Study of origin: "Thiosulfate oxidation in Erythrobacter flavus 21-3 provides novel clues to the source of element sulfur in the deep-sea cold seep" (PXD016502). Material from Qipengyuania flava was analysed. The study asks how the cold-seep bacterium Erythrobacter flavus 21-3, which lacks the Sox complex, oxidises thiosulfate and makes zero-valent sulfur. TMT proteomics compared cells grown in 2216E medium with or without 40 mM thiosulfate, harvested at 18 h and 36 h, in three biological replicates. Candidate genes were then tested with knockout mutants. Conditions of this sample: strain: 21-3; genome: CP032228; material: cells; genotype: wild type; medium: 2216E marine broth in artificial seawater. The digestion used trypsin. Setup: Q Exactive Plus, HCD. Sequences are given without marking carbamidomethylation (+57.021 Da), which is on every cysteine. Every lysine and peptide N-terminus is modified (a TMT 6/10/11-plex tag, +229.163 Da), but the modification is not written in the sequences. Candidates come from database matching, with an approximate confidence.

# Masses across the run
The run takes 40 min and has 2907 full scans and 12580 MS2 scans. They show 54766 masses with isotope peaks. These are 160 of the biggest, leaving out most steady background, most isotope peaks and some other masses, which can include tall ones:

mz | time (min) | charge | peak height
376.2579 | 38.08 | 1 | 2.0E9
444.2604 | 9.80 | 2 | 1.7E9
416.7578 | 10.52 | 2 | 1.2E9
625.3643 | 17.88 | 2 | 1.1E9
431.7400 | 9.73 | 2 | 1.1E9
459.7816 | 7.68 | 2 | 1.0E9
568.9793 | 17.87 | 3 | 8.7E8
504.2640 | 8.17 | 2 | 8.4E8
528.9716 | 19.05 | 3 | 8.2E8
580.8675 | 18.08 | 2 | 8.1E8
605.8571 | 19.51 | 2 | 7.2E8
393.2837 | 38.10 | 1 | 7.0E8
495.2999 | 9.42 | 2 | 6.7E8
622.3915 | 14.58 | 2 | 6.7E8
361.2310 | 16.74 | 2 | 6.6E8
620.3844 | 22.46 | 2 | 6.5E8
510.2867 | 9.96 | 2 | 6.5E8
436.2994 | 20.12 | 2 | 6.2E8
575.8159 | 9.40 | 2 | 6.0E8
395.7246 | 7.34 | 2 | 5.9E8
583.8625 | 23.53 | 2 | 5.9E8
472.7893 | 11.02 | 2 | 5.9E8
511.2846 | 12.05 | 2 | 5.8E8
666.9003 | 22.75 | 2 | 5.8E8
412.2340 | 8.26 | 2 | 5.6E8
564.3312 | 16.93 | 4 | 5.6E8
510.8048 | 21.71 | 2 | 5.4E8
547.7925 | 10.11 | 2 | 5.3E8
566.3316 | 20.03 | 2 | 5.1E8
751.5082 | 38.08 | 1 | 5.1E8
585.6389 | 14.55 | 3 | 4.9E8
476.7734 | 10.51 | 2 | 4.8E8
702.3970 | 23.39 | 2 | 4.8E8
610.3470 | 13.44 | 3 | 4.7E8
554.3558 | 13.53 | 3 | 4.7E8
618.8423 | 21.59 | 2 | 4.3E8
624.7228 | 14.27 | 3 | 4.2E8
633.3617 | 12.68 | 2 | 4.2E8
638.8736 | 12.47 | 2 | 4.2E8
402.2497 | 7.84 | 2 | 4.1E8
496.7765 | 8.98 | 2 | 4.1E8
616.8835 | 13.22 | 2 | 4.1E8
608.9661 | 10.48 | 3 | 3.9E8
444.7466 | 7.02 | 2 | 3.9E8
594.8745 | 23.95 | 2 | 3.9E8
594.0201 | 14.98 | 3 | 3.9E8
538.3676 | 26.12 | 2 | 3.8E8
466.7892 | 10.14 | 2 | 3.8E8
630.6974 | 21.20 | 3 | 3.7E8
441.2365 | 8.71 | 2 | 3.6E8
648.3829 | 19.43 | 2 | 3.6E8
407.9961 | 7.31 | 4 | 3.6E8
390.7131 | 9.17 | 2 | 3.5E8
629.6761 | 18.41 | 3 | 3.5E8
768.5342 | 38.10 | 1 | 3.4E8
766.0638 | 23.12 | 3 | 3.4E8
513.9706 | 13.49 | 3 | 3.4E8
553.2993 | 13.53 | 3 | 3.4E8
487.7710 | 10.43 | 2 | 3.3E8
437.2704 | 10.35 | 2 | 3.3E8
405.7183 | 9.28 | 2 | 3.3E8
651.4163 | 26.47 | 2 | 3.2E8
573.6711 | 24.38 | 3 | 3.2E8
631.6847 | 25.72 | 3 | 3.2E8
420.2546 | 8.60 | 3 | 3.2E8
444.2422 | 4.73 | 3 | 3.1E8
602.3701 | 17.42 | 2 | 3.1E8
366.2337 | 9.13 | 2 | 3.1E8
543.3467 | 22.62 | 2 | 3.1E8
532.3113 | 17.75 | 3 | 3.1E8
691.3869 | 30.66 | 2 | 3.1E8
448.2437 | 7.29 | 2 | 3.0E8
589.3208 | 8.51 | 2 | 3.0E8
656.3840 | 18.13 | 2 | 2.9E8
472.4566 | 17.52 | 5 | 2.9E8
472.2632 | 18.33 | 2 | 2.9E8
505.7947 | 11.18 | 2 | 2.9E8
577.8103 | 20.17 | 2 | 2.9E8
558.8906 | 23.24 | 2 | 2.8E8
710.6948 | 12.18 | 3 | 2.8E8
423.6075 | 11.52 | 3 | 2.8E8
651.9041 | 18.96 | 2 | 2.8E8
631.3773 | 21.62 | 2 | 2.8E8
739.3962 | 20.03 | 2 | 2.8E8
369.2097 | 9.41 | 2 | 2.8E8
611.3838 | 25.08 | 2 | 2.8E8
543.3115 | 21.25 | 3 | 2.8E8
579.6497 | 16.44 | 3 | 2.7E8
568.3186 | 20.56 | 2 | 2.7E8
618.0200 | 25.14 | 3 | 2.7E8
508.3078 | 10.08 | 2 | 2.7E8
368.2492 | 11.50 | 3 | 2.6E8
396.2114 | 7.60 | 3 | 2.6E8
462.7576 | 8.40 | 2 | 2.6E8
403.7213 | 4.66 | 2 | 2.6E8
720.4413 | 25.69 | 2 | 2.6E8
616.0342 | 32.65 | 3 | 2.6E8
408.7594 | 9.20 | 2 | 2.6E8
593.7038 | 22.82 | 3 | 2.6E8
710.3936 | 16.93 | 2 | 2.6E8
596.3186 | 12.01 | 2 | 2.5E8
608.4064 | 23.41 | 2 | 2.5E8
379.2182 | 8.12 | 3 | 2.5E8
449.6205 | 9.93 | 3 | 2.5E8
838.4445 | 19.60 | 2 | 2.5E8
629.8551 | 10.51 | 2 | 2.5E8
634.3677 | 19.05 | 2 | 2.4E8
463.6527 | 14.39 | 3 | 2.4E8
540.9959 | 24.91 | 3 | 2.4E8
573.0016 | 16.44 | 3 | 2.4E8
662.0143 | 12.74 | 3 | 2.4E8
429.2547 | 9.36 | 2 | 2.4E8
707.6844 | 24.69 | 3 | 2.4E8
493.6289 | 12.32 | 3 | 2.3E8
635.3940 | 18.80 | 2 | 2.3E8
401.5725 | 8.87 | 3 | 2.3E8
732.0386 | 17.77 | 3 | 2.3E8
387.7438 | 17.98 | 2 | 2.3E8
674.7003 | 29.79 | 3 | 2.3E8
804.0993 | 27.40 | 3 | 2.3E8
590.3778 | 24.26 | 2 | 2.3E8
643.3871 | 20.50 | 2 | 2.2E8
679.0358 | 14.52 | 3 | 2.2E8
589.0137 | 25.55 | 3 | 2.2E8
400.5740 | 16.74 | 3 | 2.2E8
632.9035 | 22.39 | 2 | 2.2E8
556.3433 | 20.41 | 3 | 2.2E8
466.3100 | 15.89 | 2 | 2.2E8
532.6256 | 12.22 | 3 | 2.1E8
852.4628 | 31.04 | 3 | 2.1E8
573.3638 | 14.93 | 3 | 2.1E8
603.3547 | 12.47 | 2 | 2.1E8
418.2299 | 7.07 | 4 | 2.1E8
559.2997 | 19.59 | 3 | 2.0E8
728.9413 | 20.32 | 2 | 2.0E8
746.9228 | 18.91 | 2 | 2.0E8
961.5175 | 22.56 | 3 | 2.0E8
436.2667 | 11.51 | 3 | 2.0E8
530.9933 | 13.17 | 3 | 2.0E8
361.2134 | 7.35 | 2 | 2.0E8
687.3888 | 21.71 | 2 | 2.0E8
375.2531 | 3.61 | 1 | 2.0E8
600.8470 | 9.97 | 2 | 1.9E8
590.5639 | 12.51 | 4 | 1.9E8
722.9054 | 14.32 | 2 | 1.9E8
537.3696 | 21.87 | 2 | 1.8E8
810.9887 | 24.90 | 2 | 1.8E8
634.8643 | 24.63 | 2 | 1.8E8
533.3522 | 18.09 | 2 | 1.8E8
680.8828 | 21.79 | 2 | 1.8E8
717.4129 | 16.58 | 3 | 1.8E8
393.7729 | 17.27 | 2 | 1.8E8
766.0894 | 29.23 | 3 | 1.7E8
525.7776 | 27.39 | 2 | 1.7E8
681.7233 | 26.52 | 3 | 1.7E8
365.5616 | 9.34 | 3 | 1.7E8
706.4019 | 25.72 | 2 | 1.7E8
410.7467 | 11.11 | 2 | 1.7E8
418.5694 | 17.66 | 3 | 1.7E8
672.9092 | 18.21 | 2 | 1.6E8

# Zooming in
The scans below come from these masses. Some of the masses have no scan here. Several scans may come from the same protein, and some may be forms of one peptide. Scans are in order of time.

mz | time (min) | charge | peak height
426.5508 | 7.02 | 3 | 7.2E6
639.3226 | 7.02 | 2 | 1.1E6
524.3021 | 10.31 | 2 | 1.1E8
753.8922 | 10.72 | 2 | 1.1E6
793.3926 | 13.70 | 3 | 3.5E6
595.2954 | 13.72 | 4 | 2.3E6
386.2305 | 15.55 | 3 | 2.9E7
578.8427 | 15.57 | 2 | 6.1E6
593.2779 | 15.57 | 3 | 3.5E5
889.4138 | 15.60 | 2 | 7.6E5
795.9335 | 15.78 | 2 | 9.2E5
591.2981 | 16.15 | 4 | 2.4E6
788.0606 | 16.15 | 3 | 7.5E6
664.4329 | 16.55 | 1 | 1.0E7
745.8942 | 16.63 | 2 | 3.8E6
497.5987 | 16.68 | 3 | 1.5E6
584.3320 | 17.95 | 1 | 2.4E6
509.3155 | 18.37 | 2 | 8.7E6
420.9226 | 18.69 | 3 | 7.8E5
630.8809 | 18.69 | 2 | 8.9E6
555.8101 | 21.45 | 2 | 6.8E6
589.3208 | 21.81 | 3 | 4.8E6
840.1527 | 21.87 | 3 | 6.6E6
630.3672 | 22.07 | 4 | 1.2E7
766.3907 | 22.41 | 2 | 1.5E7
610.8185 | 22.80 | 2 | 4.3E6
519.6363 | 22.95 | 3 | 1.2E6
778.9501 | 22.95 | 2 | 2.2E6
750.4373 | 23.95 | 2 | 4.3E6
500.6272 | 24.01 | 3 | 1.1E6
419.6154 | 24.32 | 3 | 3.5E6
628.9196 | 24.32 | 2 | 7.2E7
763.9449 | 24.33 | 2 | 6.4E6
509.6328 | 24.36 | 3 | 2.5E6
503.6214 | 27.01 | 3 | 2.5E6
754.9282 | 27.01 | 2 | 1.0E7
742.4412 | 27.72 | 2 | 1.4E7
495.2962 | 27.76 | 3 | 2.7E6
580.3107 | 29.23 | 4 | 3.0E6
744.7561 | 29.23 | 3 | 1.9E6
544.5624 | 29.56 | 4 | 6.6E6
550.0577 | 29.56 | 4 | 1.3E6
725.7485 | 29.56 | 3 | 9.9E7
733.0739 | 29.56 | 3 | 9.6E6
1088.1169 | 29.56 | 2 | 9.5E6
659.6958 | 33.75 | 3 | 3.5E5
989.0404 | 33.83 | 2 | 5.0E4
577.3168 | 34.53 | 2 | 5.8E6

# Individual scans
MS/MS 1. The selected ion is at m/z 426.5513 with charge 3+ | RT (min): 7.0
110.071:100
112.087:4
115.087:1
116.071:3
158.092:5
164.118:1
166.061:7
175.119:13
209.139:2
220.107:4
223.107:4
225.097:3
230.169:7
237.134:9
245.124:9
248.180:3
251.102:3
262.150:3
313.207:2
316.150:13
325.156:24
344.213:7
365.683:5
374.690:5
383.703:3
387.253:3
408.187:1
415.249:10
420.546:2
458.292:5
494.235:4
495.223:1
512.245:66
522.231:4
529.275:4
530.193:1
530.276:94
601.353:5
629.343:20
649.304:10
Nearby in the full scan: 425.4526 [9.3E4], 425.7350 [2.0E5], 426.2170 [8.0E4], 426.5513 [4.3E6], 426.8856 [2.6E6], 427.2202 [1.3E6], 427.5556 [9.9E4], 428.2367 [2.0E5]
Ion assignments: y(1) +R (175.119), y(2) +S (262.150), y(4) +SY (512.245), y(5) +H (649.304), y(5)(2+) (325.156), y(6)(2+) +V (374.690), b(1) +N (344.213), b(2) +A (415.249), b(3) +D (530.276), b(4) +V (629.343), b(5)(2+) +H (383.703), y(1)-NH3 (158.092), y(2)-NH3 (245.124), y(3)-NH3 (408.187), y(4)-H2O (494.235), y(4)-NH3 (495.223), y(5)-H2O(2+) (316.150), y(6)-H2O(2+) (365.683), a(2) (387.253), a(4) (601.353), p-H2O(3+) (420.546), int VH-CO (209.139), int SY-CO (223.107), int HS (225.097), int VH (237.134), int SY (251.102), Imm-H (110.071), Imm-R-NH3 (112.087), intact tag (230.169)
Candidates:
1) NADVHSYSR (99%)

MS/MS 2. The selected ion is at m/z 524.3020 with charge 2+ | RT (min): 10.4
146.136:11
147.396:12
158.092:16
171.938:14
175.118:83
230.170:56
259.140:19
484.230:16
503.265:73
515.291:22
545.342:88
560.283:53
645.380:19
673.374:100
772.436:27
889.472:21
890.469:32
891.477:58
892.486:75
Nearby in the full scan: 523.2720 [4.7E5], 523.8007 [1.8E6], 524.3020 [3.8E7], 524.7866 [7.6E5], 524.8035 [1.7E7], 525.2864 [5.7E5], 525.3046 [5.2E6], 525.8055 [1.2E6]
Ion assignments: y(1) +R (175.118), y(5) (545.342), b(3) +SAD (503.265), b(4) +G (560.283), b(5) +I (673.374), b(6) +V (772.436), y(1)-NH3 (158.092), y(2)-NH3 (259.140), a(5) (645.380), p-H2O(2+) (515.291), intact tag (230.170)
Candidates:
1) SADGIVTR (90%)

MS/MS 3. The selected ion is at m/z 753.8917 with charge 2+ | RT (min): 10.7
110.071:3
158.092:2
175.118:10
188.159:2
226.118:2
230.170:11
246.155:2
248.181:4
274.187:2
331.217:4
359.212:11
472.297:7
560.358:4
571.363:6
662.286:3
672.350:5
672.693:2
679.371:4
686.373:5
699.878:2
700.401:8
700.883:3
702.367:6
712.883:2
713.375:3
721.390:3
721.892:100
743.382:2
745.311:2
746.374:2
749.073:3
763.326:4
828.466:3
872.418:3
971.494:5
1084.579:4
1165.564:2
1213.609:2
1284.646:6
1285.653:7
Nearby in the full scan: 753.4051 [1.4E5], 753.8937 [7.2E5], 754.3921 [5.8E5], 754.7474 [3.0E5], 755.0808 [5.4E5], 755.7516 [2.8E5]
Ion assignments: y(1) +R (175.118), y(2) +A (246.155), b(1) +E (359.212), b(2) +I (472.297), b(3) +V (571.363), b(4) +E (700.401), b(5) +Q (828.466), y(1)-NH3 (158.092), y(6)-NH3 (662.286), y(7)-CH4SO (743.382), y(8)-CH4SO (872.418), y(9)-CH4SO (971.494), y(10)-CH4SO (1084.579), a(1) (331.217), p-CH4SO(2+) (721.892), intact tag (230.170)
Candidates:
1) EIVEQM[+15.9949]NATAR (99%)

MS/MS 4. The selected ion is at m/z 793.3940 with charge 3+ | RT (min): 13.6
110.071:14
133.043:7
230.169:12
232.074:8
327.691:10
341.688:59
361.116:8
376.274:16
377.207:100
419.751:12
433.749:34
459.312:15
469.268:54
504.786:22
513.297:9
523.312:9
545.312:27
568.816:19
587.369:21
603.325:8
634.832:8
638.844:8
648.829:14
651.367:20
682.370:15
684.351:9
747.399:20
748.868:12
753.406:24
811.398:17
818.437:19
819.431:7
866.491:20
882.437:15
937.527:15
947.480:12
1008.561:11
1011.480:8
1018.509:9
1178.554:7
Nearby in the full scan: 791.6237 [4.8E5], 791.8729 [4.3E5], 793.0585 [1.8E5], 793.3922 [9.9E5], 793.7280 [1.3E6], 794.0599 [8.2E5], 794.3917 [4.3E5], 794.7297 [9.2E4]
Ion assignments: y(1) +K (376.274), y(2) +M[+15.9949] (523.312), y(4) +GA (651.367), y(5) +C (811.398), y(6) +A (882.437), y(7) +E (1011.480), b(3) +VTD (545.312), b(4) +H (682.370), b(4)(2+) (341.688), b(5) +A (753.406), b(5)(2+) (377.207), b(6) +I (866.491), b(6)(2+) (433.749), b(7) +A (937.527), b(7)(2+) (469.268), b(8) +A (1008.561), b(8)(2+) (504.786), b(9)(2+) +Q (568.816), b(10)(2+) +C (648.829), b(11)(2+) +A (684.351), b(12)(2+) +E (748.868), y(2)-CH4SO (459.312), y(4)-CH4SO (587.369), y(5)-CH4SO (747.399), y(6)-CH4SO (818.437), y(7)-CH4SO (947.480), y(8)-CH4SO (1018.509), y(9)-CH4SO (1178.554), int CA (232.074), int CAE (361.116), Imm-H (110.071), Imm-C(cam) (133.043), intact tag (230.169)
Candidates:
1) VTDHAIAAQCAEACGAM[+15.9949]K (99%)

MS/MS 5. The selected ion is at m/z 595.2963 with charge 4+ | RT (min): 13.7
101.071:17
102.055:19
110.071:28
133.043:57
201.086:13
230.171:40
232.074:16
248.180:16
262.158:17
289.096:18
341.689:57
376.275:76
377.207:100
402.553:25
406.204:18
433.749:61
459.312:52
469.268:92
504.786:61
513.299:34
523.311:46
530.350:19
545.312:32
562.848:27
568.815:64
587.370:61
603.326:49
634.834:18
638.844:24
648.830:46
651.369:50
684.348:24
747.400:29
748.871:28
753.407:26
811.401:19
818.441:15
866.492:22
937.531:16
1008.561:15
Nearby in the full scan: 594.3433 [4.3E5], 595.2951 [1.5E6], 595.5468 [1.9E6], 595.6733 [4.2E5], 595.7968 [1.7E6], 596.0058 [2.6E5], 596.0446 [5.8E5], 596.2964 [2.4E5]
Same neutral mass as scan 4, in a different charge state and at about the same time. Recurring here: scan 4's b(9)(2+), b(10)(2+), b(11)(2+), b(12)(2+), y(1), y(2), y(4) and y(5).
Ion assignments: y(1) +K (376.275), y(2) +M[+15.9949] (523.311), y(2)(2+) (262.158), y(4) +GA (651.369), y(5) +C (811.401), y(5)(2+) (406.204), b(3) +VTD (545.312), b(4)(2+) +H (341.689), b(5) +A (753.407), b(5)(2+) (377.207), b(6) +I (866.492), b(6)(2+) (433.749), b(7) +A (937.531), b(7)(2+) (469.268), b(8) +A (1008.561), b(8)(2+) (504.786), b(9)(2+) +Q (568.815), b(10)(2+) +C (648.830), b(11)(2+) +A (684.348), b(12)(2+) +E (748.871), y(2)-CH4SO (459.312), y(3)-CH4SO (530.350), y(4)-CH4SO (587.370), y(5)-CH4SO (747.400), y(6)-CH4SO (818.441), int AE (201.086), int CA (232.074), int QC (289.096), Imm-Q (101.071), Imm-E (102.055), Imm-H (110.071), Imm-C(cam) (133.043), intact tag (230.171)
Candidates:
1) VTDHAIAAQCAEACGAM[+15.9949]K (99%)

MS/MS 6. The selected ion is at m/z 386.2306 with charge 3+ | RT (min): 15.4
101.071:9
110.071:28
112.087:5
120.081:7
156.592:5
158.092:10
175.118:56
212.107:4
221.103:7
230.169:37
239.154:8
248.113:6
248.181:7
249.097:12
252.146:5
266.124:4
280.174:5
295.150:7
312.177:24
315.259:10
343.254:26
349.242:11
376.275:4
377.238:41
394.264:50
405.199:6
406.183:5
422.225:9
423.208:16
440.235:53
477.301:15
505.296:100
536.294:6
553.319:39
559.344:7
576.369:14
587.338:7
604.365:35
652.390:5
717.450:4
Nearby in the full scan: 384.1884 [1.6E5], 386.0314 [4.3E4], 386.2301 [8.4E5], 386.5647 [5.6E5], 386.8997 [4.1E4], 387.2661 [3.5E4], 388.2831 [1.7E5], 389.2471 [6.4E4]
Ion assignments: y(1) +R (175.118), y(2) +H (312.177), y(2)(2+) (156.592), y(3) +Q (440.235), y(4) +L (553.319), y(5) +V (652.390), b(1) +F (377.238), b(2) +Q (505.296), b(3) +V (604.365), b(4) +L (717.450), y(1)-NH3 (158.092), y(2)-NH3 (295.150), y(3)-H2O (422.225), y(3)-NH3 (423.208), y(3)-NH3(2+) (212.107), y(4)-NH3 (536.294), b(3)-NH3 (587.338), a(1) (349.242), a(2) (477.301), a(3) (576.369), int QH (266.124), Imm-Q (101.071), Imm-H (110.071), Imm-R-NH3 (112.087), Imm-F (120.081), intact tag (230.169)
Candidates:
1) FQVLQHR (99%)

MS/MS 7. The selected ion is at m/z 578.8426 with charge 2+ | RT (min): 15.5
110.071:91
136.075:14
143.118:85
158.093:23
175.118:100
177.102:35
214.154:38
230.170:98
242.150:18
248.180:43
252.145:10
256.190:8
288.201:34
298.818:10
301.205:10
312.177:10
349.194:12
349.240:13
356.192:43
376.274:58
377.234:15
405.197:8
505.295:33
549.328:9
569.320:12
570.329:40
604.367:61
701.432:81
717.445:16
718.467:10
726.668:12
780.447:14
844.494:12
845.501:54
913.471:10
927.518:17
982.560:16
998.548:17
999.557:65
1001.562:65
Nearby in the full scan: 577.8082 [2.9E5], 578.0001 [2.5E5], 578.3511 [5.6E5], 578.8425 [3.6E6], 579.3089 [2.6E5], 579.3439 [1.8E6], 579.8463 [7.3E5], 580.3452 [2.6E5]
The same neutral mass as scan 6, at another charge and at about the same time. Shared peaks include scan 6's b(1), b(2), b(3), b(4), y(1) and y(2).
Ion assignments: y(1) +R (175.118), y(2) +H (312.177), y(6) (780.447), b(1) +F (377.234), b(2) +Q (505.295), b(3) +V (604.367), b(4) +L (717.445), b(5) +Q (845.501), b(6) +H (982.560), y(1)-NH3 (158.093), a(1) (349.240), p-NH3(2+) (570.329), Imm-H (110.071), intact tag (230.170)
Candidates:
1) FQVLQHR (99%)

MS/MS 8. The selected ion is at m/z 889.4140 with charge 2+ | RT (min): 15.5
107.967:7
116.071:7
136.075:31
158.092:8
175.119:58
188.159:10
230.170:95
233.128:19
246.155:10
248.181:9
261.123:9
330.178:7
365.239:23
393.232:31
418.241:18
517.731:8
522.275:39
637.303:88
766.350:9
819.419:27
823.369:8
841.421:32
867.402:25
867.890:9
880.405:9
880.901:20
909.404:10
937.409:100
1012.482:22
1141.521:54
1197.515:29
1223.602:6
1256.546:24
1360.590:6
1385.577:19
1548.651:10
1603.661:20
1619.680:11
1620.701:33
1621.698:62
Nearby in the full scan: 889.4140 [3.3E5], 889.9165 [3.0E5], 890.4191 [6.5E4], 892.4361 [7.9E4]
Ion assignments: y(1) +R (175.119), y(2) +A (246.155), y(4) +AT (418.241), y(7) +PYY (841.421), y(9) +GN (1012.482), y(10) +E (1141.521), y(11) +D (1256.546), y(12) +E (1385.577), b(1) +Y (393.232), b(2) +E (522.275), b(3) +D (637.303), b(4) +E (766.350), b(5) +G (823.369), b(6) +N (937.409), b(8) +PY (1197.515), b(9) +Y (1360.590), y(1)-NH3 (158.092), y(3)-NH3 (330.178), a(1) (365.239), p-H2O(2+) (880.405), p-NH3(2+) (880.901), int PY-CO (233.128), int PY (261.123), Imm-Y (136.075), intact tag (230.170)
Candidates:
1) YEDEGNPYYATAR (99%)

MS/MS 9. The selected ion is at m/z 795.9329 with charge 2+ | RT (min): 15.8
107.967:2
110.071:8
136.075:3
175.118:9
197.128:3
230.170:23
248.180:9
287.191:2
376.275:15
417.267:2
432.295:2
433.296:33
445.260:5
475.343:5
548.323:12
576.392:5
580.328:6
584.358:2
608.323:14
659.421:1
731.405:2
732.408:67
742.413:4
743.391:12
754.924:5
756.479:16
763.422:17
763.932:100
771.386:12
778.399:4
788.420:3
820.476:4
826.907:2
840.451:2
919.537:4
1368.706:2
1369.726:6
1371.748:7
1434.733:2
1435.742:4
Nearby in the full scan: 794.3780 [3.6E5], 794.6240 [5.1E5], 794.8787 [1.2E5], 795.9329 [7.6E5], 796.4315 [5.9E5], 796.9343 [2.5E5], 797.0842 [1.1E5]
Ion assignments: y(1) +K (376.275), y(2) +V (475.343), y(3) +T (576.392), y(5) +PM[+15.9949] (820.476), b(1) +G (287.191), b(3) +GT (445.260), b(4) +Y (608.323), b(5) +Y (771.386), y(5)-CH4SO (756.479), y(6)-CH4SO (919.537), a(3) (417.267), a(4) (580.328), a(5) (743.391), p-CH4SO(2+) (763.932), Imm-Y (136.075), intact tag (230.170)
Candidates:
1) GGTYYPM[+15.9949]TVK (99%)

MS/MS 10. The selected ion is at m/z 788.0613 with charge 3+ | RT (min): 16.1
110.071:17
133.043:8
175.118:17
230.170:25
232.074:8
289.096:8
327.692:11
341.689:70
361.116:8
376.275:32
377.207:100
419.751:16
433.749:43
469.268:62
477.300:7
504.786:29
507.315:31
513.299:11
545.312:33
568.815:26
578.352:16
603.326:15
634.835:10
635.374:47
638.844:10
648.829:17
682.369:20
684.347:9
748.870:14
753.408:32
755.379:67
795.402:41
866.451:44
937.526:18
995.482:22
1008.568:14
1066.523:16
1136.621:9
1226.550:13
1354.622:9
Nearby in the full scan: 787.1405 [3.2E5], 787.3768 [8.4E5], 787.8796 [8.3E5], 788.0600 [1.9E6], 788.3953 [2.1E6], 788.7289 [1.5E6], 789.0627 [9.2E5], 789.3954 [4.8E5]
Compared with scan 5, this peptide measures about 15.99 Da lighter. The peaks in common include scan 5's b(7)(2+), b(8), b(8)(2+), b(9)(2+), b(10)(2+), b(11)(2+), b(12)(2+) and y(1). Shifted by that mass: that scan's y(2) to 507.315, y(4) to 635.374, y(5) to 795.402.
Ion assignments: y(1) +K (376.275), y(2) +M (507.315), y(3) +A (578.352), y(4) +G (635.374), y(5) +C (795.402), y(7) +EA (995.482), y(8) +A (1066.523), y(9) +C (1226.550), b(3) +VTD (545.312), b(4) +H (682.369), b(4)(2+) (341.689), b(5) +A (753.408), b(5)(2+) (377.207), b(6)(2+) +I (433.749), b(7) +A (937.526), b(7)(2+) (469.268), b(8) +A (1008.568), b(8)(2+) (504.786), b(9) +Q (1136.621), b(9)(2+) (568.815), b(10)(2+) +C (648.829), b(11)(2+) +A (684.347), b(12)(2+) +E (748.870), int CA (232.074), int QC (289.096), int CAE (361.116), Imm-H (110.071), Imm-C(cam) (133.043), intact tag (230.170)
Candidates:
1) VTDHAIAAQCAEACGAMK (99%)

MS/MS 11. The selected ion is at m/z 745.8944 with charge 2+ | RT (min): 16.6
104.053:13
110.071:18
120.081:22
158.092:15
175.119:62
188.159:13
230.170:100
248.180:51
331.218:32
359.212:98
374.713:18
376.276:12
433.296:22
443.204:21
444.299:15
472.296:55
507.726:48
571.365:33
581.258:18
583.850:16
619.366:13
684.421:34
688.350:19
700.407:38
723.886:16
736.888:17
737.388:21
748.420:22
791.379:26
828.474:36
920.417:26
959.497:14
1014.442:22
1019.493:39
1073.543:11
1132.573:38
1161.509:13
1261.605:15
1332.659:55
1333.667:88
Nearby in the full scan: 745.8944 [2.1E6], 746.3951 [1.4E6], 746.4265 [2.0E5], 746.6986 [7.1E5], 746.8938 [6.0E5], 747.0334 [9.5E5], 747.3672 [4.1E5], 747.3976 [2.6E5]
Against scan 3, this peptide measures about 15.99 Da lighter. Recurring here: scan 3's b(1), b(2), b(3), b(4), b(5) and y(1).
Ion assignments: y(1) +R (175.119), y(7) (791.379), y(8) +E (920.417), y(9) +V (1019.493), y(10) +I (1132.573), b(1) +E (359.212), b(2) +I (472.296), b(3) +V (571.365), b(4) +E (700.407), b(5) +Q (828.474), b(6) +M (959.497), b(7) +N (1073.543), y(1)-NH3 (158.092), a(1) (331.218), a(2) (444.299), p-H2O(2+) (736.888), p-NH3(2+) (737.388), Imm-M (104.053), intact tag (230.170)
Candidates:
1) EIVEQMNATAR (99%)

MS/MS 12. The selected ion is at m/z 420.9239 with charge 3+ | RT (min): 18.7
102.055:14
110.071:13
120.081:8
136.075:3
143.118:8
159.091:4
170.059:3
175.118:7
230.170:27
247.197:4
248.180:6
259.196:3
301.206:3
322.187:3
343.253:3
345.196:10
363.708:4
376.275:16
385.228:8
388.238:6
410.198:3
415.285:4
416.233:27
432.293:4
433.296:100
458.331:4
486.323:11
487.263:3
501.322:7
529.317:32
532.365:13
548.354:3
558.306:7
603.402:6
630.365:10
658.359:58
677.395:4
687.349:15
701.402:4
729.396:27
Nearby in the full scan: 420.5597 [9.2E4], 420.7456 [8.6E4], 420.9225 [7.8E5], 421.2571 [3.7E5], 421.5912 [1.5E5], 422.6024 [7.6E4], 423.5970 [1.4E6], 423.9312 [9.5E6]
Ion assignments: y(1) +K (376.275), y(2) +G (433.296), y(3) +V (532.365), y(4) +A (603.402), b(1) +D (345.196), b(2) +A (416.233), b(3) +L (529.317), b(4) +E (658.359), b(5) +A (729.396), y(2)-H2O (415.285), a(2) (388.238), a(3) (501.322), a(4) (630.365), a(5) (701.402), Imm-E (102.055), intact tag (230.170)
Candidates:
1) DALEAVGK (99%)

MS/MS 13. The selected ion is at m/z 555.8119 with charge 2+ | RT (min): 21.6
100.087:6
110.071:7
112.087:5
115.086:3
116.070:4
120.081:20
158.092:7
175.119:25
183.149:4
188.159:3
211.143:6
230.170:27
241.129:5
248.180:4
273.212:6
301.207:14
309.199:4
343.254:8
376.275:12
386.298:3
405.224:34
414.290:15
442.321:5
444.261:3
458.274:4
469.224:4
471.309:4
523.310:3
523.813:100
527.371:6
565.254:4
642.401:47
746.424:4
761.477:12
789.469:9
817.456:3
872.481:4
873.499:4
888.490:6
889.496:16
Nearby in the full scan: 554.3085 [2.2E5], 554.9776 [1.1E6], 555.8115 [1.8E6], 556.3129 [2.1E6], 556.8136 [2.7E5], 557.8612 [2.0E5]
Ion assignments: y(1) +R (175.119), y(3) +FM[+15.9949] (469.224), b(1) +A (301.207), b(2) +L (414.290), b(3) +I (527.371), b(4) +D (642.401), b(5) +F (789.469), y(1)-NH3 (158.092), y(3)-CH4SO (405.224), a(1) (273.212), a(2) (386.298), a(5) (761.477), p-CH4SO(2+) (523.813), Imm-R-NH3 (112.087), Imm-F (120.081), intact tag (230.170)
Candidates:
1) ALIDFM[+15.9949]R (99%)

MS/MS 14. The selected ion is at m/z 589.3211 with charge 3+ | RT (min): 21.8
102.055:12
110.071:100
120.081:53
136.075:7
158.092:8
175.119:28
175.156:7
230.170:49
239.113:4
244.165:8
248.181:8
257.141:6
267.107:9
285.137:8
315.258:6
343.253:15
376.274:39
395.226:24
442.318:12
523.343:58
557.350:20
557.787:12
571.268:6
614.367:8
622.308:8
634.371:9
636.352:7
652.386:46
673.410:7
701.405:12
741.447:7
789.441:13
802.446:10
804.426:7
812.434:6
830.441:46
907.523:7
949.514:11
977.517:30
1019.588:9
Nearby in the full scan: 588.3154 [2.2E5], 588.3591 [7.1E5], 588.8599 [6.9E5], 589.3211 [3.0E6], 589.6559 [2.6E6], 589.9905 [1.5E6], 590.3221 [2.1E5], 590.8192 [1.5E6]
Ion assignments: y(1) +K (376.274), y(2) +F (523.343), y(3) +E (652.386), y(4) +H (789.441), y(4)(2+) (395.226), b(1) +I (343.253), b(2) +V (442.318), b(3) +D (557.350), b(4) +G (614.367), b(5) +S (701.405), b(6) +E (830.441), b(7) +F (977.517), b(8)(2+) +H (557.787), b(9)(2+) +E (622.308), y(3)-H2O (634.371), b(6)-H2O (812.434), a(1) (315.258), a(5) (673.410), a(6) (802.446), a(7) (949.514), int HE-CO (239.113), int HE (267.107), Imm-E (102.055), Imm-H (110.071), Imm-F (120.081), intact tag (230.170)
Candidates:
1) IVDGSEFHEFK (99%)

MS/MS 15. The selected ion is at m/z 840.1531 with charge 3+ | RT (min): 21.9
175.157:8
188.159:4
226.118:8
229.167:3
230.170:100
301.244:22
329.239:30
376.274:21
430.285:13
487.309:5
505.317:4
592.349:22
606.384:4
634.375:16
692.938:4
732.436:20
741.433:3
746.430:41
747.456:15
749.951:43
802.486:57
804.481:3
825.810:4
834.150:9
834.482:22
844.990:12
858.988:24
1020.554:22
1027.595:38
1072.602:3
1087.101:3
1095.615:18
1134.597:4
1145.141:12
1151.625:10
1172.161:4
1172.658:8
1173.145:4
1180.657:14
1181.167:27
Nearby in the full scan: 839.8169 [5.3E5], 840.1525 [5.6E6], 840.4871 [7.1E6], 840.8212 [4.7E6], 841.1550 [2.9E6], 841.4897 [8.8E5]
Ion assignments: y(1) +K (376.274), y(2) +E (505.317), y(3) +S (592.349), y(5) +PI (802.486), y(7) +PQ (1027.595), y(9)(2+) +NK (749.951), y(16)(2+) (1095.615), b(1) +V (329.239), b(2) +T (430.285), b(3) +G (487.309), b(4) +F (634.375), b(5) +L (747.456), b(6) +G (804.481), b(8) +TN[+0.9840] (1020.554), b(9) +N (1134.597), b(10)(2+) +K (746.430), b(12)(2+) +PQ (858.988), y(9)-NH3(2+) (741.433), y(16)-NH3(2+) (1087.101), a(1) (301.244), a(4) (606.384), p-H2O(3+) (834.150), p-NH3(3+) (834.482), int PQ (226.118), intact tag (230.170)
Candidates:
1) VTGFLGTN[+0.9840]NKPQPISEK (98%)

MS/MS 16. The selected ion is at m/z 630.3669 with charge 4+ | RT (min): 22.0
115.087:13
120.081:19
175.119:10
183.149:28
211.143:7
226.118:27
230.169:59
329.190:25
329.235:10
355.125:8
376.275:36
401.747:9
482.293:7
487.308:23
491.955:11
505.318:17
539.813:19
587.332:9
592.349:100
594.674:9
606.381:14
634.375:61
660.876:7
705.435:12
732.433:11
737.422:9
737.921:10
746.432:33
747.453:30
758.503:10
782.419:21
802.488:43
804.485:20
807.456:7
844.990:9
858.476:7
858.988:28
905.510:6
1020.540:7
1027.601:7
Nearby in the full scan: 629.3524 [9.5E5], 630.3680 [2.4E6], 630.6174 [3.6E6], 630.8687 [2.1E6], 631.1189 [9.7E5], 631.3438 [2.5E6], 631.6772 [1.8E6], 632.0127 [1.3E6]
The same neutral mass as scan 15, at another charge and at about the same time. The peaks in common include that scan's b(6), b(10)(2+), b(12)(2+), y(1), y(2), y(3), y(5) and y(7).
Ion assignments: y(1) +K (376.275), y(2) +E (505.318), y(3) +S (592.349), y(4) +I (705.435), y(5) +P (802.488), y(5)(2+) (401.747), y(7) +PQ (1027.601), b(1) +V (329.235), b(3) +TG (487.308), b(4) +F (634.375), b(5) +L (747.453), b(6) +G (804.485), b(10)(2+) (746.432), b(12)(2+) +PQ (858.988), b(10)-H2O(2+) (737.422), b(10)-NH3(2+) (737.921), a(4) (606.381), int PI-CO (183.149), int PI (211.143), int PQ (226.118), int N[+0.9840]NK (587.332), Imm-F (120.081), intact tag (230.169)
Candidates:
1) VTGFLGTN[+0.9840]NKPQPISEK (70%)
2) VTGFLGTNN[+0.9840]KPQPISEK (30%)

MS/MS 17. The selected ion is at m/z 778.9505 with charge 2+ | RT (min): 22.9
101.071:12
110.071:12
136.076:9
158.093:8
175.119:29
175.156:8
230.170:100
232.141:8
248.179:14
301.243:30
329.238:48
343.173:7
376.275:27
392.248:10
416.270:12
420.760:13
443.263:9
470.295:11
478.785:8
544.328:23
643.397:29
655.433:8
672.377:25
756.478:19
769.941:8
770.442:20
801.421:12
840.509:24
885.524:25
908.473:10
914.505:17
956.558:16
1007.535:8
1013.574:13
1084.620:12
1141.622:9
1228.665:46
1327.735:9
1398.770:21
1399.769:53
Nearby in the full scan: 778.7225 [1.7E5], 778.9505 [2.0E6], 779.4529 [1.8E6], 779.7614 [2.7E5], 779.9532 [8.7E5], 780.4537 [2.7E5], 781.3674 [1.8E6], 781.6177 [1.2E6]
Ion assignments: y(1) +R (175.119), y(2) +G (232.141), y(6) (672.377), y(7) +E (801.421), y(8) +L (914.505), y(9) +V (1013.574), y(10) +Q (1141.622), y(11) +S (1228.665), b(1) +V (329.238), b(2) +S (416.270), b(3) +Q (544.328), b(4) +V (643.397), b(5) +L (756.478), b(6) +E (885.524), b(7) +A (956.558), b(8) +Q (1084.620), y(1)-NH3 (158.093), y(3)-NH3 (343.173), a(1) (301.243), p-H2O(2+) (769.941), p-NH3(2+) (770.442), Imm-Q (101.071), intact tag (230.170)
Candidates:
1) VSQVLEAQLQGR (99%)

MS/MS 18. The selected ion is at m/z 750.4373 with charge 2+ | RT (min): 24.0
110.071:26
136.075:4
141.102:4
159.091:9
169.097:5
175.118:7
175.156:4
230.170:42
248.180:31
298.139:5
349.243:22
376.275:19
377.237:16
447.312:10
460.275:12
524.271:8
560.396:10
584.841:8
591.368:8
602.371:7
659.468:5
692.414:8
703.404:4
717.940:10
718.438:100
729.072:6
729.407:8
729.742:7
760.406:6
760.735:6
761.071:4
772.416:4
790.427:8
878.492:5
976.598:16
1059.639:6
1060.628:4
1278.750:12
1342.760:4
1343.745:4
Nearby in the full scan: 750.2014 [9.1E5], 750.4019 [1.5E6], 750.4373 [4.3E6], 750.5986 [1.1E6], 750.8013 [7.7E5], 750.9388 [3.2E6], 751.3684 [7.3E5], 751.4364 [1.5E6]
Ion assignments: y(1) +K (376.275), y(2) +A (447.312), y(3) +L (560.396), y(4) +V (659.468), y(7) +PGY (976.598), b(1) +F (377.237), b(2) +M[+15.9949] (524.271), y(8)-CH4SO (1059.639), b(2)-CH4SO (460.275), a(1) (349.243), p-CH4SO(2+) (718.438), Imm-Y (136.075), intact tag (230.170)
Candidates:
1) FM[+15.9949]PGYVLAK (99%)

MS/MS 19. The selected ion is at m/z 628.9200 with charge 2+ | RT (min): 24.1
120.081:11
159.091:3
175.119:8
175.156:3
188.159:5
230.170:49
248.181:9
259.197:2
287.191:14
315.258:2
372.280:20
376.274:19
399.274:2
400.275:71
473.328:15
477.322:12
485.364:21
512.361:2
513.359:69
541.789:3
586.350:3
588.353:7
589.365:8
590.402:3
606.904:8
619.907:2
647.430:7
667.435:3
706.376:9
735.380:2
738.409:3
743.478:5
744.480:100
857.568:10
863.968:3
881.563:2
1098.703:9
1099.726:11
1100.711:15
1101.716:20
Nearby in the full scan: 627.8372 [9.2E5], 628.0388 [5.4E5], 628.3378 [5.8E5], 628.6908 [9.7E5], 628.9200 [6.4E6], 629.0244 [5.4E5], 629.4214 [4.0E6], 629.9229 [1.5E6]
Ion assignments: y(1) +K (376.274), y(2) +T (477.322), y(3) +L (590.402), y(4) +G (647.430), y(5) +P (744.480), y(6) +I (857.568), b(1) +G (287.191), b(2) +L (400.275), b(3) +I (513.359), b(5) +PG (667.435), b(7) +LT (881.563), a(1) (259.197), a(2) (372.280), a(3) (485.364), p-H2O(2+) (619.907), intact tag (230.170)
Candidates:
1) GLIPGLTK (99%)

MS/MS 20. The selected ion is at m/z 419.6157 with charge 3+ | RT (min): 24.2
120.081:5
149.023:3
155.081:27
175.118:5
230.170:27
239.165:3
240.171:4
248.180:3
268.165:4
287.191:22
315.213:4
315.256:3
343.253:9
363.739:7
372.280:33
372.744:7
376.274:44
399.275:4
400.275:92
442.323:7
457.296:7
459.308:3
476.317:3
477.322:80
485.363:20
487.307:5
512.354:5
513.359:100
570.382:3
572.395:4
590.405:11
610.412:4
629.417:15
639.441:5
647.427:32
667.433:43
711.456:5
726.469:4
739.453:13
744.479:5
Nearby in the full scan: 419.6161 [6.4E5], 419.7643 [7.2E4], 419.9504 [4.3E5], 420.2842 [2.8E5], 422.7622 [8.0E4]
The same neutral mass as scan 19, in a different charge state and at about the same time. Recurring here: scan 19's b(2), b(3), b(5), y(1), y(2), y(3), y(4) and y(5).
Ion assignments: y(1) +K (376.274), y(2) +T (477.322), y(2)(2+) (239.165), y(3) +L (590.405), y(4) +G (647.427), y(5) +P (744.479), y(5)(2+) (372.744), b(1) +G (287.191), b(2) +L (400.275), b(3) +I (513.359), b(4) +P (610.412), b(5) +G (667.433), y(2)-H2O (459.308), y(3)-H2O (572.395), y(4)-H2O (629.417), y(4)-H2O(2+) (315.213), y(5)-H2O (726.469), y(5)-H2O(2+) (363.739), a(2) (372.280), a(3) (485.363), a(5) (639.441), int PG (155.081), int IPG (268.165), intact tag (230.170)
Candidates:
1) GLIPGLTK (99%)

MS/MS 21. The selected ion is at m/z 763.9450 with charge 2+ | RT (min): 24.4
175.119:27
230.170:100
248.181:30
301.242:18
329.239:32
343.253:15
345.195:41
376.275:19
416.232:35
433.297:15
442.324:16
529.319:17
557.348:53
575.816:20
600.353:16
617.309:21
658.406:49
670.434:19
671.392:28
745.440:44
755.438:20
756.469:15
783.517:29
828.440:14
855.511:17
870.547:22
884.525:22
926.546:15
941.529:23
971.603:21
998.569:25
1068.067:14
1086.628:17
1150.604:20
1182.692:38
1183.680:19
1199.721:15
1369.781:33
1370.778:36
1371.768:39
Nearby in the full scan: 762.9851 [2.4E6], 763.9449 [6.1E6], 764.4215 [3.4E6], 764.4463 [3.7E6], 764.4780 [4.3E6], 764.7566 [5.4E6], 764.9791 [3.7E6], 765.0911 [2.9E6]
Ion assignments: y(1) +R (175.119), y(8) (756.469), y(10) +GA (884.525), y(11) +N (998.569), y(13) +AI (1182.692), b(1) +D (345.195), b(2) +A (416.232), b(3) +I (529.319), b(7) (828.440), b(8) +L (941.529), p-NH3(2+) (755.438), intact tag (230.170)
Candidates:
1) DAINGAGLIAGIGR (99%)
Likely co-fragmented peptide: VIDIISPQGK/2 at m/z 764.48, with y(1) (376.275), y(2) (433.297), b(2) (442.324), b(3) (557.348), y(4) (658.406), b(4) (670.434), y(5) (745.440), b(5) (783.517), b(6) (870.547), y(7) (971.603), y(8) (1086.628), y(9) (1199.721)

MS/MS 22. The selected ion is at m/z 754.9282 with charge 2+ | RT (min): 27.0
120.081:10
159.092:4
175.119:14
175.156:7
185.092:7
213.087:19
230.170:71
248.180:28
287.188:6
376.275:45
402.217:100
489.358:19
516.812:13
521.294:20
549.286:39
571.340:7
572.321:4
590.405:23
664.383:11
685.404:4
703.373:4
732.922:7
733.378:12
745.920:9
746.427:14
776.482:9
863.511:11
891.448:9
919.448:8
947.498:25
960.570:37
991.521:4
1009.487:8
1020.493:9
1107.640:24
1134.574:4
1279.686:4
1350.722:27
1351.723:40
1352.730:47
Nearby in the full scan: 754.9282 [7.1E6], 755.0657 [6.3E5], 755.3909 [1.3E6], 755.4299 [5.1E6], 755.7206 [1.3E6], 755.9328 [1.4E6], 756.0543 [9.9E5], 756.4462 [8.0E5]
Ion assignments: y(1) +K (376.275), y(2) +L (489.358), y(3) +T (590.405), y(4) +W (776.482), y(5) +S (863.511), y(6) +P (960.570), y(7) +F (1107.640), b(1) +G (287.188), b(2) +D (402.217), b(3) +F (549.286), b(5) +PS (733.378), b(6) +W (919.448), b(7) +T (1020.493), a(3) (521.294), a(6) (891.448), p-H2O(2+) (745.920), int PS (185.092), Imm-F (120.081), Imm-W (159.092), intact tag (230.170), p-H2O(2+) M+1 (746.427)
Candidates:
1) GDFPSWTLK (99%)
Likely co-fragmented peptide: YGITPTEPDIPFGQTIER/3 at m/z 755.07, with y(1) (175.119), b(4) (664.383), y(6) (703.373), y(8) (947.498), b(7) (991.521)

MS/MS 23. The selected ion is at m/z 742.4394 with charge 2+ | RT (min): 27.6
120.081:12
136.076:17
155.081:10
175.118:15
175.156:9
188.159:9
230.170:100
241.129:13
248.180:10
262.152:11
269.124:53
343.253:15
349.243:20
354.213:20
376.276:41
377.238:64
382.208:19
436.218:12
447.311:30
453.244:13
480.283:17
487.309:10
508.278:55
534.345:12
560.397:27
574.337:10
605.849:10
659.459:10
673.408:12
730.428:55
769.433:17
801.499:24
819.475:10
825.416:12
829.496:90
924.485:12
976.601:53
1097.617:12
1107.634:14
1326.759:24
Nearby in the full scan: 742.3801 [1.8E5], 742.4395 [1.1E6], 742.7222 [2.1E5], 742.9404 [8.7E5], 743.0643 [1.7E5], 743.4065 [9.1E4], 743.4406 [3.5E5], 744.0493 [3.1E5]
Relative to scan 18, the neutral mass is about 16.00 Da lighter. Recurring here: that scan's b(1), y(1), y(2), y(3), y(4) and y(7). Moved by the same mass: that scan's b(2) to 508.278.
Ion assignments: y(1) +K (376.276), y(2) +A (447.311), y(3) +L (560.397), y(4) +V (659.459), y(7) +PGY (976.601), y(8) +M (1107.634), b(1) +F (377.238), b(2) +M (508.278), b(5) +PGY (825.416), b(6) +V (924.485), a(1) (349.243), a(2) (480.283), Imm-F (120.081), Imm-Y (136.076), intact tag (230.170)
Candidates:
1) FMPGYVLAK (99%)

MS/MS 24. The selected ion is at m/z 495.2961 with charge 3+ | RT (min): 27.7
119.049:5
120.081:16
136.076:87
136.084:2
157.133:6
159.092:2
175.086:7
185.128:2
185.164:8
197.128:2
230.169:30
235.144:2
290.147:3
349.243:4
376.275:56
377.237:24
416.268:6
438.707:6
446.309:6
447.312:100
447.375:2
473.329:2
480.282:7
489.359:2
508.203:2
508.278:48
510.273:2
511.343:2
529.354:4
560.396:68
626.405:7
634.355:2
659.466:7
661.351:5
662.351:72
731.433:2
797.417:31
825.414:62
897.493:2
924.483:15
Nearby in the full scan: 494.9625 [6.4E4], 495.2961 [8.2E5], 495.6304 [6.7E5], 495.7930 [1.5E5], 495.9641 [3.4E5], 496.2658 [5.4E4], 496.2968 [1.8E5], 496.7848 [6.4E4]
The same neutral mass as scan 23, at another charge and at about the same time. Recurring here: scan 23's b(1), b(2), b(5), b(6), y(1), y(2), y(3) and y(4).
Ion assignments: y(1) +K (376.275), y(2) +A (447.312), y(3) +L (560.396), y(4) +V (659.466), b(1) +F (377.237), b(2) +M (508.278), b(4) +PG (662.351), b(5) +Y (825.414), b(6) +V (924.483), a(1) (349.243), a(2) (480.282), a(4) (634.355), a(5) (797.417), int LA-CO (157.133), int LA (185.128), Imm-F (120.081), Imm-Y (136.076), intact tag (230.169)
Candidates:
1) FMPGYVLAK (99%)

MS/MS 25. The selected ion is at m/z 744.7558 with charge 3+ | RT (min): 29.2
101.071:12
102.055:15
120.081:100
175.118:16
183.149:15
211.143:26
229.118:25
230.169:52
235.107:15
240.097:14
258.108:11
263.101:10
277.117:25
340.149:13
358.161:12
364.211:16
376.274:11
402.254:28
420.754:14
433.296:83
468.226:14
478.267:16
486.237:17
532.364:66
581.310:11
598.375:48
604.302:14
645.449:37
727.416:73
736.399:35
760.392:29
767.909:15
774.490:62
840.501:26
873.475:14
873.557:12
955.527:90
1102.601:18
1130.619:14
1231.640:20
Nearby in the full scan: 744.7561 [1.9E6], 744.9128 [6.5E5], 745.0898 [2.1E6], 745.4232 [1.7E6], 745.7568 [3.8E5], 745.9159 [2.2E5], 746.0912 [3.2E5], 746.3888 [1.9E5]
Ion assignments: none
Candidates: unknown

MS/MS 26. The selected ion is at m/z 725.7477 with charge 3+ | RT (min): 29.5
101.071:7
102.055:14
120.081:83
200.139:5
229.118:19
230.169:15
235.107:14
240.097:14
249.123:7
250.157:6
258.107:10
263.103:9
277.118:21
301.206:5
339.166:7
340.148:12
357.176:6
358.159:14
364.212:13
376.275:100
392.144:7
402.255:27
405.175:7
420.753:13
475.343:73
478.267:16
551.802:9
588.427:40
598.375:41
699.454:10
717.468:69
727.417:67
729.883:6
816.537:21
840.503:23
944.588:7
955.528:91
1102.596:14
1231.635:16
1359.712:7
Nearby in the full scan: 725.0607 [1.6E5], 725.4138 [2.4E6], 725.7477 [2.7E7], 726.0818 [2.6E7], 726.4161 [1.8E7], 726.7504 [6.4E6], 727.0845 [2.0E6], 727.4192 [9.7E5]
Ion assignments: y(1) +K (376.275), y(2) +V (475.343), y(3) +L (588.427), y(4) +E (717.468), y(5) +V (816.537), y(6) +Q (944.588), b(1) +A (301.206), b(2) +T (402.255), b(4) +PV (598.375), b(5) +E (727.417), b(6) +L (840.503), b(7) +D (955.528), b(8) +F (1102.596), b(9) +E (1231.635), y(4)-H2O (699.454), int VE (229.118), int DF-CO (235.107), int EQ-H2O (240.097), int FE-CO (249.123), int EQ (258.107), int DF (263.103), int FE (277.118), int EQV-H2O (339.166), int ELD-H2O (340.148), int EQV (357.176), int ELD (358.159), int DFE (392.144), int FEQ (405.175), Imm-Q (101.071), Imm-E (102.055), Imm-F (120.081), intact tag (230.169)
Candidates:
1) ATPVELDFEQVELVK (99%)

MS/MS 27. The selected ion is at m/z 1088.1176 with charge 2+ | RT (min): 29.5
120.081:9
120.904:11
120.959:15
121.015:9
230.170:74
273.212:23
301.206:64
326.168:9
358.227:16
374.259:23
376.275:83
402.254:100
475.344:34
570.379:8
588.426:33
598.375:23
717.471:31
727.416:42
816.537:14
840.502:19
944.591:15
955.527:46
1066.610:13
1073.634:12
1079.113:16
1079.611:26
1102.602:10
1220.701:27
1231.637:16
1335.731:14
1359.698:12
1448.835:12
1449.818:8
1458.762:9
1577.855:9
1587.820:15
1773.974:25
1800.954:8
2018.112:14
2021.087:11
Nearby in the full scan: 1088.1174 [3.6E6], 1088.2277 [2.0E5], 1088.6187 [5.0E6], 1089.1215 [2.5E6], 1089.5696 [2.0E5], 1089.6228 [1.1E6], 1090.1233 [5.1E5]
The same neutral mass as scan 26, at another charge and at about the same time. The peaks in common include that scan's b(8), b(9), y(1), y(2), y(3), y(4), y(5) and y(6).
Ion assignments: y(1) +K (376.275), y(2) +V (475.344), y(3) +L (588.426), y(4) +E (717.471), y(5) +V (816.537), y(6) +Q (944.591), y(7) +E (1073.634), y(8) +F (1220.701), y(9) +D (1335.731), y(11) +EL (1577.855), y(13) +PV (1773.974), b(1) +A (301.206), b(2) +T (402.254), b(4) +PV (598.375), b(5) +E (727.416), b(6) +L (840.502), b(7) +D (955.527), b(8) +F (1102.602), b(9) +E (1231.637), b(10) +Q (1359.698), b(11) +V (1458.762), b(12) +E (1587.820), a(1) (273.212), a(2) (374.259), a(4) (570.379), p-H2O(2+) (1079.113), p-NH3(2+) (1079.611), int PVE (326.168), Imm-F (120.081), intact tag (230.170)
Candidates:
1) ATPVELDFEQVELVK (99%)

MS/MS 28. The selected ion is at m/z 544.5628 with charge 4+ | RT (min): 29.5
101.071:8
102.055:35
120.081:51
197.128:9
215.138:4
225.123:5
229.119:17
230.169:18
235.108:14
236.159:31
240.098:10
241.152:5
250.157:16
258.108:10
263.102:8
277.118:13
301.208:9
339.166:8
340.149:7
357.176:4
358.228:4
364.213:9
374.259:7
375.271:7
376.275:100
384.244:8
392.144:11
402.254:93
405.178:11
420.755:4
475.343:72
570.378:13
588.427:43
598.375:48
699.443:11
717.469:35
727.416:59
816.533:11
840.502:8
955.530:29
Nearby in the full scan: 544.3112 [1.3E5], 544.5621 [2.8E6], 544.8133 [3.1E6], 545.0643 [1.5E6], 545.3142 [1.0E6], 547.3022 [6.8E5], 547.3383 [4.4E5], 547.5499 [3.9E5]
The same neutral mass as scan 26, in a different charge state and at about the same time. The peaks in common include scan 26's b(5), b(6), b(7), y(1), y(2), y(3), y(4) and y(5).
Ion assignments: y(1) +K (376.275), y(2) +V (475.343), y(3) +L (588.427), y(4) +E (717.469), y(5) +V (816.533), b(1) +A (301.208), b(2) +T (402.254), b(4) +PV (598.375), b(5) +E (727.416), b(6) +L (840.502), b(7) +D (955.530), b(2)-H2O (384.244), a(2) (374.259), a(4) (570.378), int PV (197.128), int VE (229.119), int DF-CO (235.108), int EQ-H2O (240.098), int EQ (258.108), int DF (263.102), int FE (277.118), int EQV-H2O (339.166), int EQV (357.176), int DFE (392.144), int FEQ (405.178), Imm-Q (101.071), Imm-E (102.055), Imm-F (120.081), intact tag (230.169)
Candidates:
1) ATPVELDFEQVELVK (99%)

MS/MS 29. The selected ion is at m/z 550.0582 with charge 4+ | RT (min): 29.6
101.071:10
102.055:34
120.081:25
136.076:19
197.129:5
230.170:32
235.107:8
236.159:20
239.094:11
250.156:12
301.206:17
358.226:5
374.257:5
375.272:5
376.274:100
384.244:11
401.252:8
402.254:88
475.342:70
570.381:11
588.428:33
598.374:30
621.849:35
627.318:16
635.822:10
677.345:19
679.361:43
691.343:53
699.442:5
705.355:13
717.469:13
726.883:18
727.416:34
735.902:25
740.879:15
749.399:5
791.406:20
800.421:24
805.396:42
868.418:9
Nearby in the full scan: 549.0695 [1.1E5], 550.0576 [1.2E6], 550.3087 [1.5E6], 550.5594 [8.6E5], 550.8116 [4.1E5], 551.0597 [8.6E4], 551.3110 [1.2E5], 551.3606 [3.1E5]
Compared with scan 28, this peptide measures about 21.98 Da heavier. Recurring here: that scan's b(1), b(2), b(4), b(5), y(1), y(2), y(3) and y(4).
Ion assignments: y(1) +K (376.274), y(2) +V (475.342), y(3) +L (588.428), y(4) +E (717.469), y(8)(2+) (621.849), y(9)(2+) +D (679.361), y(10)(2+) +L (735.902), y(11)(2+) +E (800.421), b(1) +A (301.206), b(2) +T (402.254), b(4) +PV (598.374), b(5) +E (727.416), b(2)-H2O (384.244), a(2) (374.257), a(4) (570.381), int PV (197.129), Imm-Q (101.071), Imm-E (102.055), Imm-F (120.081), intact tag (230.170)
Candidates:
1) ATPVELDFEQVELVK + a sodium ion in place of a proton (+21.982 Da) (site open) (90%)

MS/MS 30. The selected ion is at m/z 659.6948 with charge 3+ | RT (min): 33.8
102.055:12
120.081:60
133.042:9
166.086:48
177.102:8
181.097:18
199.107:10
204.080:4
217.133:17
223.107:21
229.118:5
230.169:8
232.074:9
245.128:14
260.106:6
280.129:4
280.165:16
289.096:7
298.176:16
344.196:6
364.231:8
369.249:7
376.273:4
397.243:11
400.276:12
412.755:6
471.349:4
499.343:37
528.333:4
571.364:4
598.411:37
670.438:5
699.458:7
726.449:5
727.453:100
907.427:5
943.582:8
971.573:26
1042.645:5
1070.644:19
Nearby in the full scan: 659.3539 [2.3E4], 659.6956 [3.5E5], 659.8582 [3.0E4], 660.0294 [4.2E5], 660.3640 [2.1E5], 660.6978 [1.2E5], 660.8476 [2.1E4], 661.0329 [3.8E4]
Ion assignments: y(1) +F (166.086), y(2) +G (223.107), y(3) +G (280.129), y(9) (907.427), b(2) +GL (400.276), b(3) +V (499.343), b(4) +V (598.411), b(5) +E (727.453), b(7) +PF (971.573), b(8) +V (1070.644), a(3) (471.349), a(5) (699.458), a(7) (943.582), a(8) (1042.645), int PT-H2O (181.097), int PT (199.107), int CA-CO (204.080), int PF-CO (217.133), int VE (229.118), int CA (232.074), int PF (245.128), int VC (260.106), int VPT-H2O (280.165), int CAG (289.096), int VPT (298.176), int PFV (344.196), int VPTV (397.243), Imm-E (102.055), Imm-F (120.081), Imm-C(cam) (133.042), intact tag (230.169)
Candidates:
1) GLVVEPFVPTVVCAGGF (99%)

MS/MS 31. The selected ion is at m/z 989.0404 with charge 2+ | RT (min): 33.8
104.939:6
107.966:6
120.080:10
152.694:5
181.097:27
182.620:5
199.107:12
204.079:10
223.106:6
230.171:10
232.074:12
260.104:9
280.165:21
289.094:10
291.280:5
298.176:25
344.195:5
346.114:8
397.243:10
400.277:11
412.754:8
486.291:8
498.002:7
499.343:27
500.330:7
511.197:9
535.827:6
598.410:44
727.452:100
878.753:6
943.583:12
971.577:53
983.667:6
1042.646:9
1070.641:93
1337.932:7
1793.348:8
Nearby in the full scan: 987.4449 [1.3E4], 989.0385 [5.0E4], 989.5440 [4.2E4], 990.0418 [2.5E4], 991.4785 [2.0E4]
Same neutral mass as scan 30, in a different charge state and at about the same time. The peaks in common include scan 30's b(2), b(3), b(4), b(5), b(7), b(8) and y(2).
Ion assignments: y(2) +GF (223.106), y(5) +CAG (511.197), b(2) +GL (400.277), b(3) +V (499.343), b(4) +V (598.410), b(5) +E (727.452), b(7) +PF (971.577), b(8) +V (1070.641), a(7) (943.583), a(8) (1042.646), int PT-H2O (181.097), int PT (199.107), int CA-CO (204.079), int CA (232.074), int VC (260.104), int VPT-H2O (280.165), int CAG (289.094), int VPT (298.176), int PFV (344.195), int VPTV (397.243), Imm-F (120.080), intact tag (230.171)
Candidates:
1) GLVVEPFVPTVVCAGGF (99%)

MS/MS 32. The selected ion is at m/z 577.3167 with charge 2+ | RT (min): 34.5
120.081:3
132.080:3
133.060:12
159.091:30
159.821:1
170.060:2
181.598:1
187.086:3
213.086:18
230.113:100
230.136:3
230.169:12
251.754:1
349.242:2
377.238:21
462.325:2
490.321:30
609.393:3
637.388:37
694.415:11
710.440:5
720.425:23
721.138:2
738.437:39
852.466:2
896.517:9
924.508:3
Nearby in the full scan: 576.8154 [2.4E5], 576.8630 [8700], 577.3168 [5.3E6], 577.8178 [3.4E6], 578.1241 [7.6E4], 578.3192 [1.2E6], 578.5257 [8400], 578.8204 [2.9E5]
Ion assignments: y(1) +N (133.060), y(2) +P (230.113), b(1) +F (377.238), b(2) +L (490.321), b(3) +F (637.388), b(4) +T (738.437), b(5) +W (924.508), y(2)-NH3 (213.086), b(4)-H2O (720.425), a(1) (349.242), a(2) (462.325), a(3) (609.393), a(4) (710.440), a(5) (896.517), Imm-F (120.081), Imm-W (159.091), intact tag (230.169)
Candidates:
1) FLFTWPN (99%)

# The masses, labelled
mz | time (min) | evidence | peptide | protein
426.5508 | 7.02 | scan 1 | NADVHSYSR | catalase (A0A5P6N9V4)
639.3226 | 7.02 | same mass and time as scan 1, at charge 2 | NADVHSYSR | catalase (A0A5P6N9V4)
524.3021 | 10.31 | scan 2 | SADGIVTR | Pimeloyl-CoA dehydrogenase small subunit (A0A5P6NH08)
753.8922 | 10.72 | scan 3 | EIVEQM[+15.9949]NATAR | Catalase (A0A5P6N7D5)
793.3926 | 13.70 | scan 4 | VTDHAIAAQCAEACGAM[+15.9949]K | Pimeloyl-CoA dehydrogenase small subunit (A0A5P6NH08)
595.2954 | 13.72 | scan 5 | VTDHAIAAQCAEACGAM[+15.9949]K | Pimeloyl-CoA dehydrogenase small subunit (A0A5P6NH08)
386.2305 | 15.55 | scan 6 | FQVLQHR | Pimeloyl-CoA dehydrogenase small subunit (A0A5P6NH08)
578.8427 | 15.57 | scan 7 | FQVLQHR | Pimeloyl-CoA dehydrogenase small subunit (A0A5P6NH08)
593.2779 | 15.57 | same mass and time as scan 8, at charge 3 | YEDEGNPYYATAR | Methylcrotonoyl-CoA carboxylase (A0A5P6N976)
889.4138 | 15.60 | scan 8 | YEDEGNPYYATAR | Methylcrotonoyl-CoA carboxylase (A0A5P6N976)
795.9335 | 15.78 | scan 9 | GGTYYPM[+15.9949]TVK | Methylcrotonoyl-CoA carboxylase (A0A5P6N976)
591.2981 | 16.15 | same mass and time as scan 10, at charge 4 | VTDHAIAAQCAEACGAMK | Pimeloyl-CoA dehydrogenase small subunit (A0A5P6NH08)
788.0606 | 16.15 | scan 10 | VTDHAIAAQCAEACGAMK | Pimeloyl-CoA dehydrogenase small subunit (A0A5P6NH08)
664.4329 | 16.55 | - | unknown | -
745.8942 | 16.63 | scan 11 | EIVEQMNATAR | Catalase (A0A5P6N7D5)
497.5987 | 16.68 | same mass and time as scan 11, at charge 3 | EIVEQMNATAR | Catalase (A0A5P6N7D5)
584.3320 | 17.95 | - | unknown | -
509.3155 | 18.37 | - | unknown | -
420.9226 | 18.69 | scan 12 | DALEAVGK | Catalase (A0A5P6N7D5)
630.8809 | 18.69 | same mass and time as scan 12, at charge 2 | DALEAVGK | Catalase (A0A5P6N7D5)
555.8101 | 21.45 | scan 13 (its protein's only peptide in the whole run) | ALIDFM[+15.9949]R | dapE (rests on one peptide)
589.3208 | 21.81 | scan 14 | IVDGSEFHEFK | Methylcrotonoyl-CoA carboxylase (A0A5P6N976)
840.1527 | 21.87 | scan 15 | VTGFLGTN[+0.9840]NKPQPISEK | nusG
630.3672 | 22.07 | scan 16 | VTGFLGTN[+0.9840]NKPQPISEK (site uncertain) | nusG
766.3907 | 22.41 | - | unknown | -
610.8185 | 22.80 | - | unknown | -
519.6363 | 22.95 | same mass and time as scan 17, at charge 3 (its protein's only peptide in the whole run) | VSQVLEAQLQGR | diguanylate cyclase (A0A5P6NBG4) (rests on one peptide)
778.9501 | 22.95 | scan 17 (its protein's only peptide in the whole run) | VSQVLEAQLQGR | diguanylate cyclase (A0A5P6NBG4) (rests on one peptide)
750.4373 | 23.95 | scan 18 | FM[+15.9949]PGYVLAK | nusG
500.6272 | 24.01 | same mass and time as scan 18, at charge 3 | FM[+15.9949]PGYVLAK | nusG
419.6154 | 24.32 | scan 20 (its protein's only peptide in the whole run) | GLIPGLTK | rpsN (rests on one peptide)
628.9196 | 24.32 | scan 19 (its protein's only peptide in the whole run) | GLIPGLTK | rpsN (rests on one peptide)
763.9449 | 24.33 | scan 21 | DAINGAGLIAGIGR | Methylcrotonoyl-CoA carboxylase (A0A5P6N976)
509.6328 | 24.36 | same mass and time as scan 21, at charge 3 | DAINGAGLIAGIGR | Methylcrotonoyl-CoA carboxylase (A0A5P6N976)
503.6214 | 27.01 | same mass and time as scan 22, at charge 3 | GDFPSWTLK | catalase (A0A5P6N9V4)
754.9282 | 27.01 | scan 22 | GDFPSWTLK | catalase (A0A5P6N9V4)
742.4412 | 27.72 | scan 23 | FMPGYVLAK | nusG
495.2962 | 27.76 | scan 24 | FMPGYVLAK | nusG
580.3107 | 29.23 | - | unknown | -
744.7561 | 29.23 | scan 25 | unknown | -
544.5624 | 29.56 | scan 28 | ATPVELDFEQVELVK | nusG
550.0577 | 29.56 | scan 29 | ATPVELDFEQVELVK with a sodium ion in place of a proton (+21.982 Da) (unlocalised) | nusG
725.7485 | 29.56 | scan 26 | ATPVELDFEQVELVK | nusG
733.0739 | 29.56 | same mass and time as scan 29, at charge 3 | ATPVELDFEQVELVK and a sodium ion in place of a proton (+21.982 Da), position not fixed by the fragments | nusG
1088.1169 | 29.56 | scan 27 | ATPVELDFEQVELVK | nusG
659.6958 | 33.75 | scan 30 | GLVVEPFVPTVVCAGGF | Pimeloyl-CoA dehydrogenase small subunit (A0A5P6NH08)
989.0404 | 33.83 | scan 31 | GLVVEPFVPTVVCAGGF | Pimeloyl-CoA dehydrogenase small subunit (A0A5P6NH08)
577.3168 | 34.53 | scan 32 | FLFTWPN | Methylcrotonoyl-CoA carboxylase (A0A5P6N976)

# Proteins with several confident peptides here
- Scans 1 and 22: 2 peptides of catalase (D0Y83_05190, A0A5P6N9V4, Qipengyuania flava). These scans cover residues 254-262 and 362-370 of its 503 residues.
- Scans 2, 4, 5, 6, 7, 10, 30 and 31: 4 peptides of Pimeloyl-CoA dehydrogenase small subunit (D0Y83_15360, A0A5P6NH08, Qipengyuania flava). These scans cover residues 81-97, 190-197, 236-253 and 276-282 of its 376 residues.
- Scans 3, 11 and 12: 2 peptides of Catalase (D0Y83_00355, A0A5P6N7D5, Qipengyuania flava). These scans cover residues 23-33 and 172-179 of its 361 residues.
- Scans 8, 9, 14, 21 and 32: 5 peptides of Methylcrotonoyl-CoA carboxylase (D0Y83_04325, A0A5P6N976, Qipengyuania flava). These scans cover residues 87-100, 117-126, 315-325, 438-444 and 485-497 of its 536 residues.
- Scans 15, 16, 18, 23, 24, 26, 27, 28 and 29: 3 peptides of Transcription termination/antitermination protein NusG (nusG, A0A222EX79, Qipengyuania flava). These scans cover residues 59-67, 84-100 and 164-178 of its 178 residues.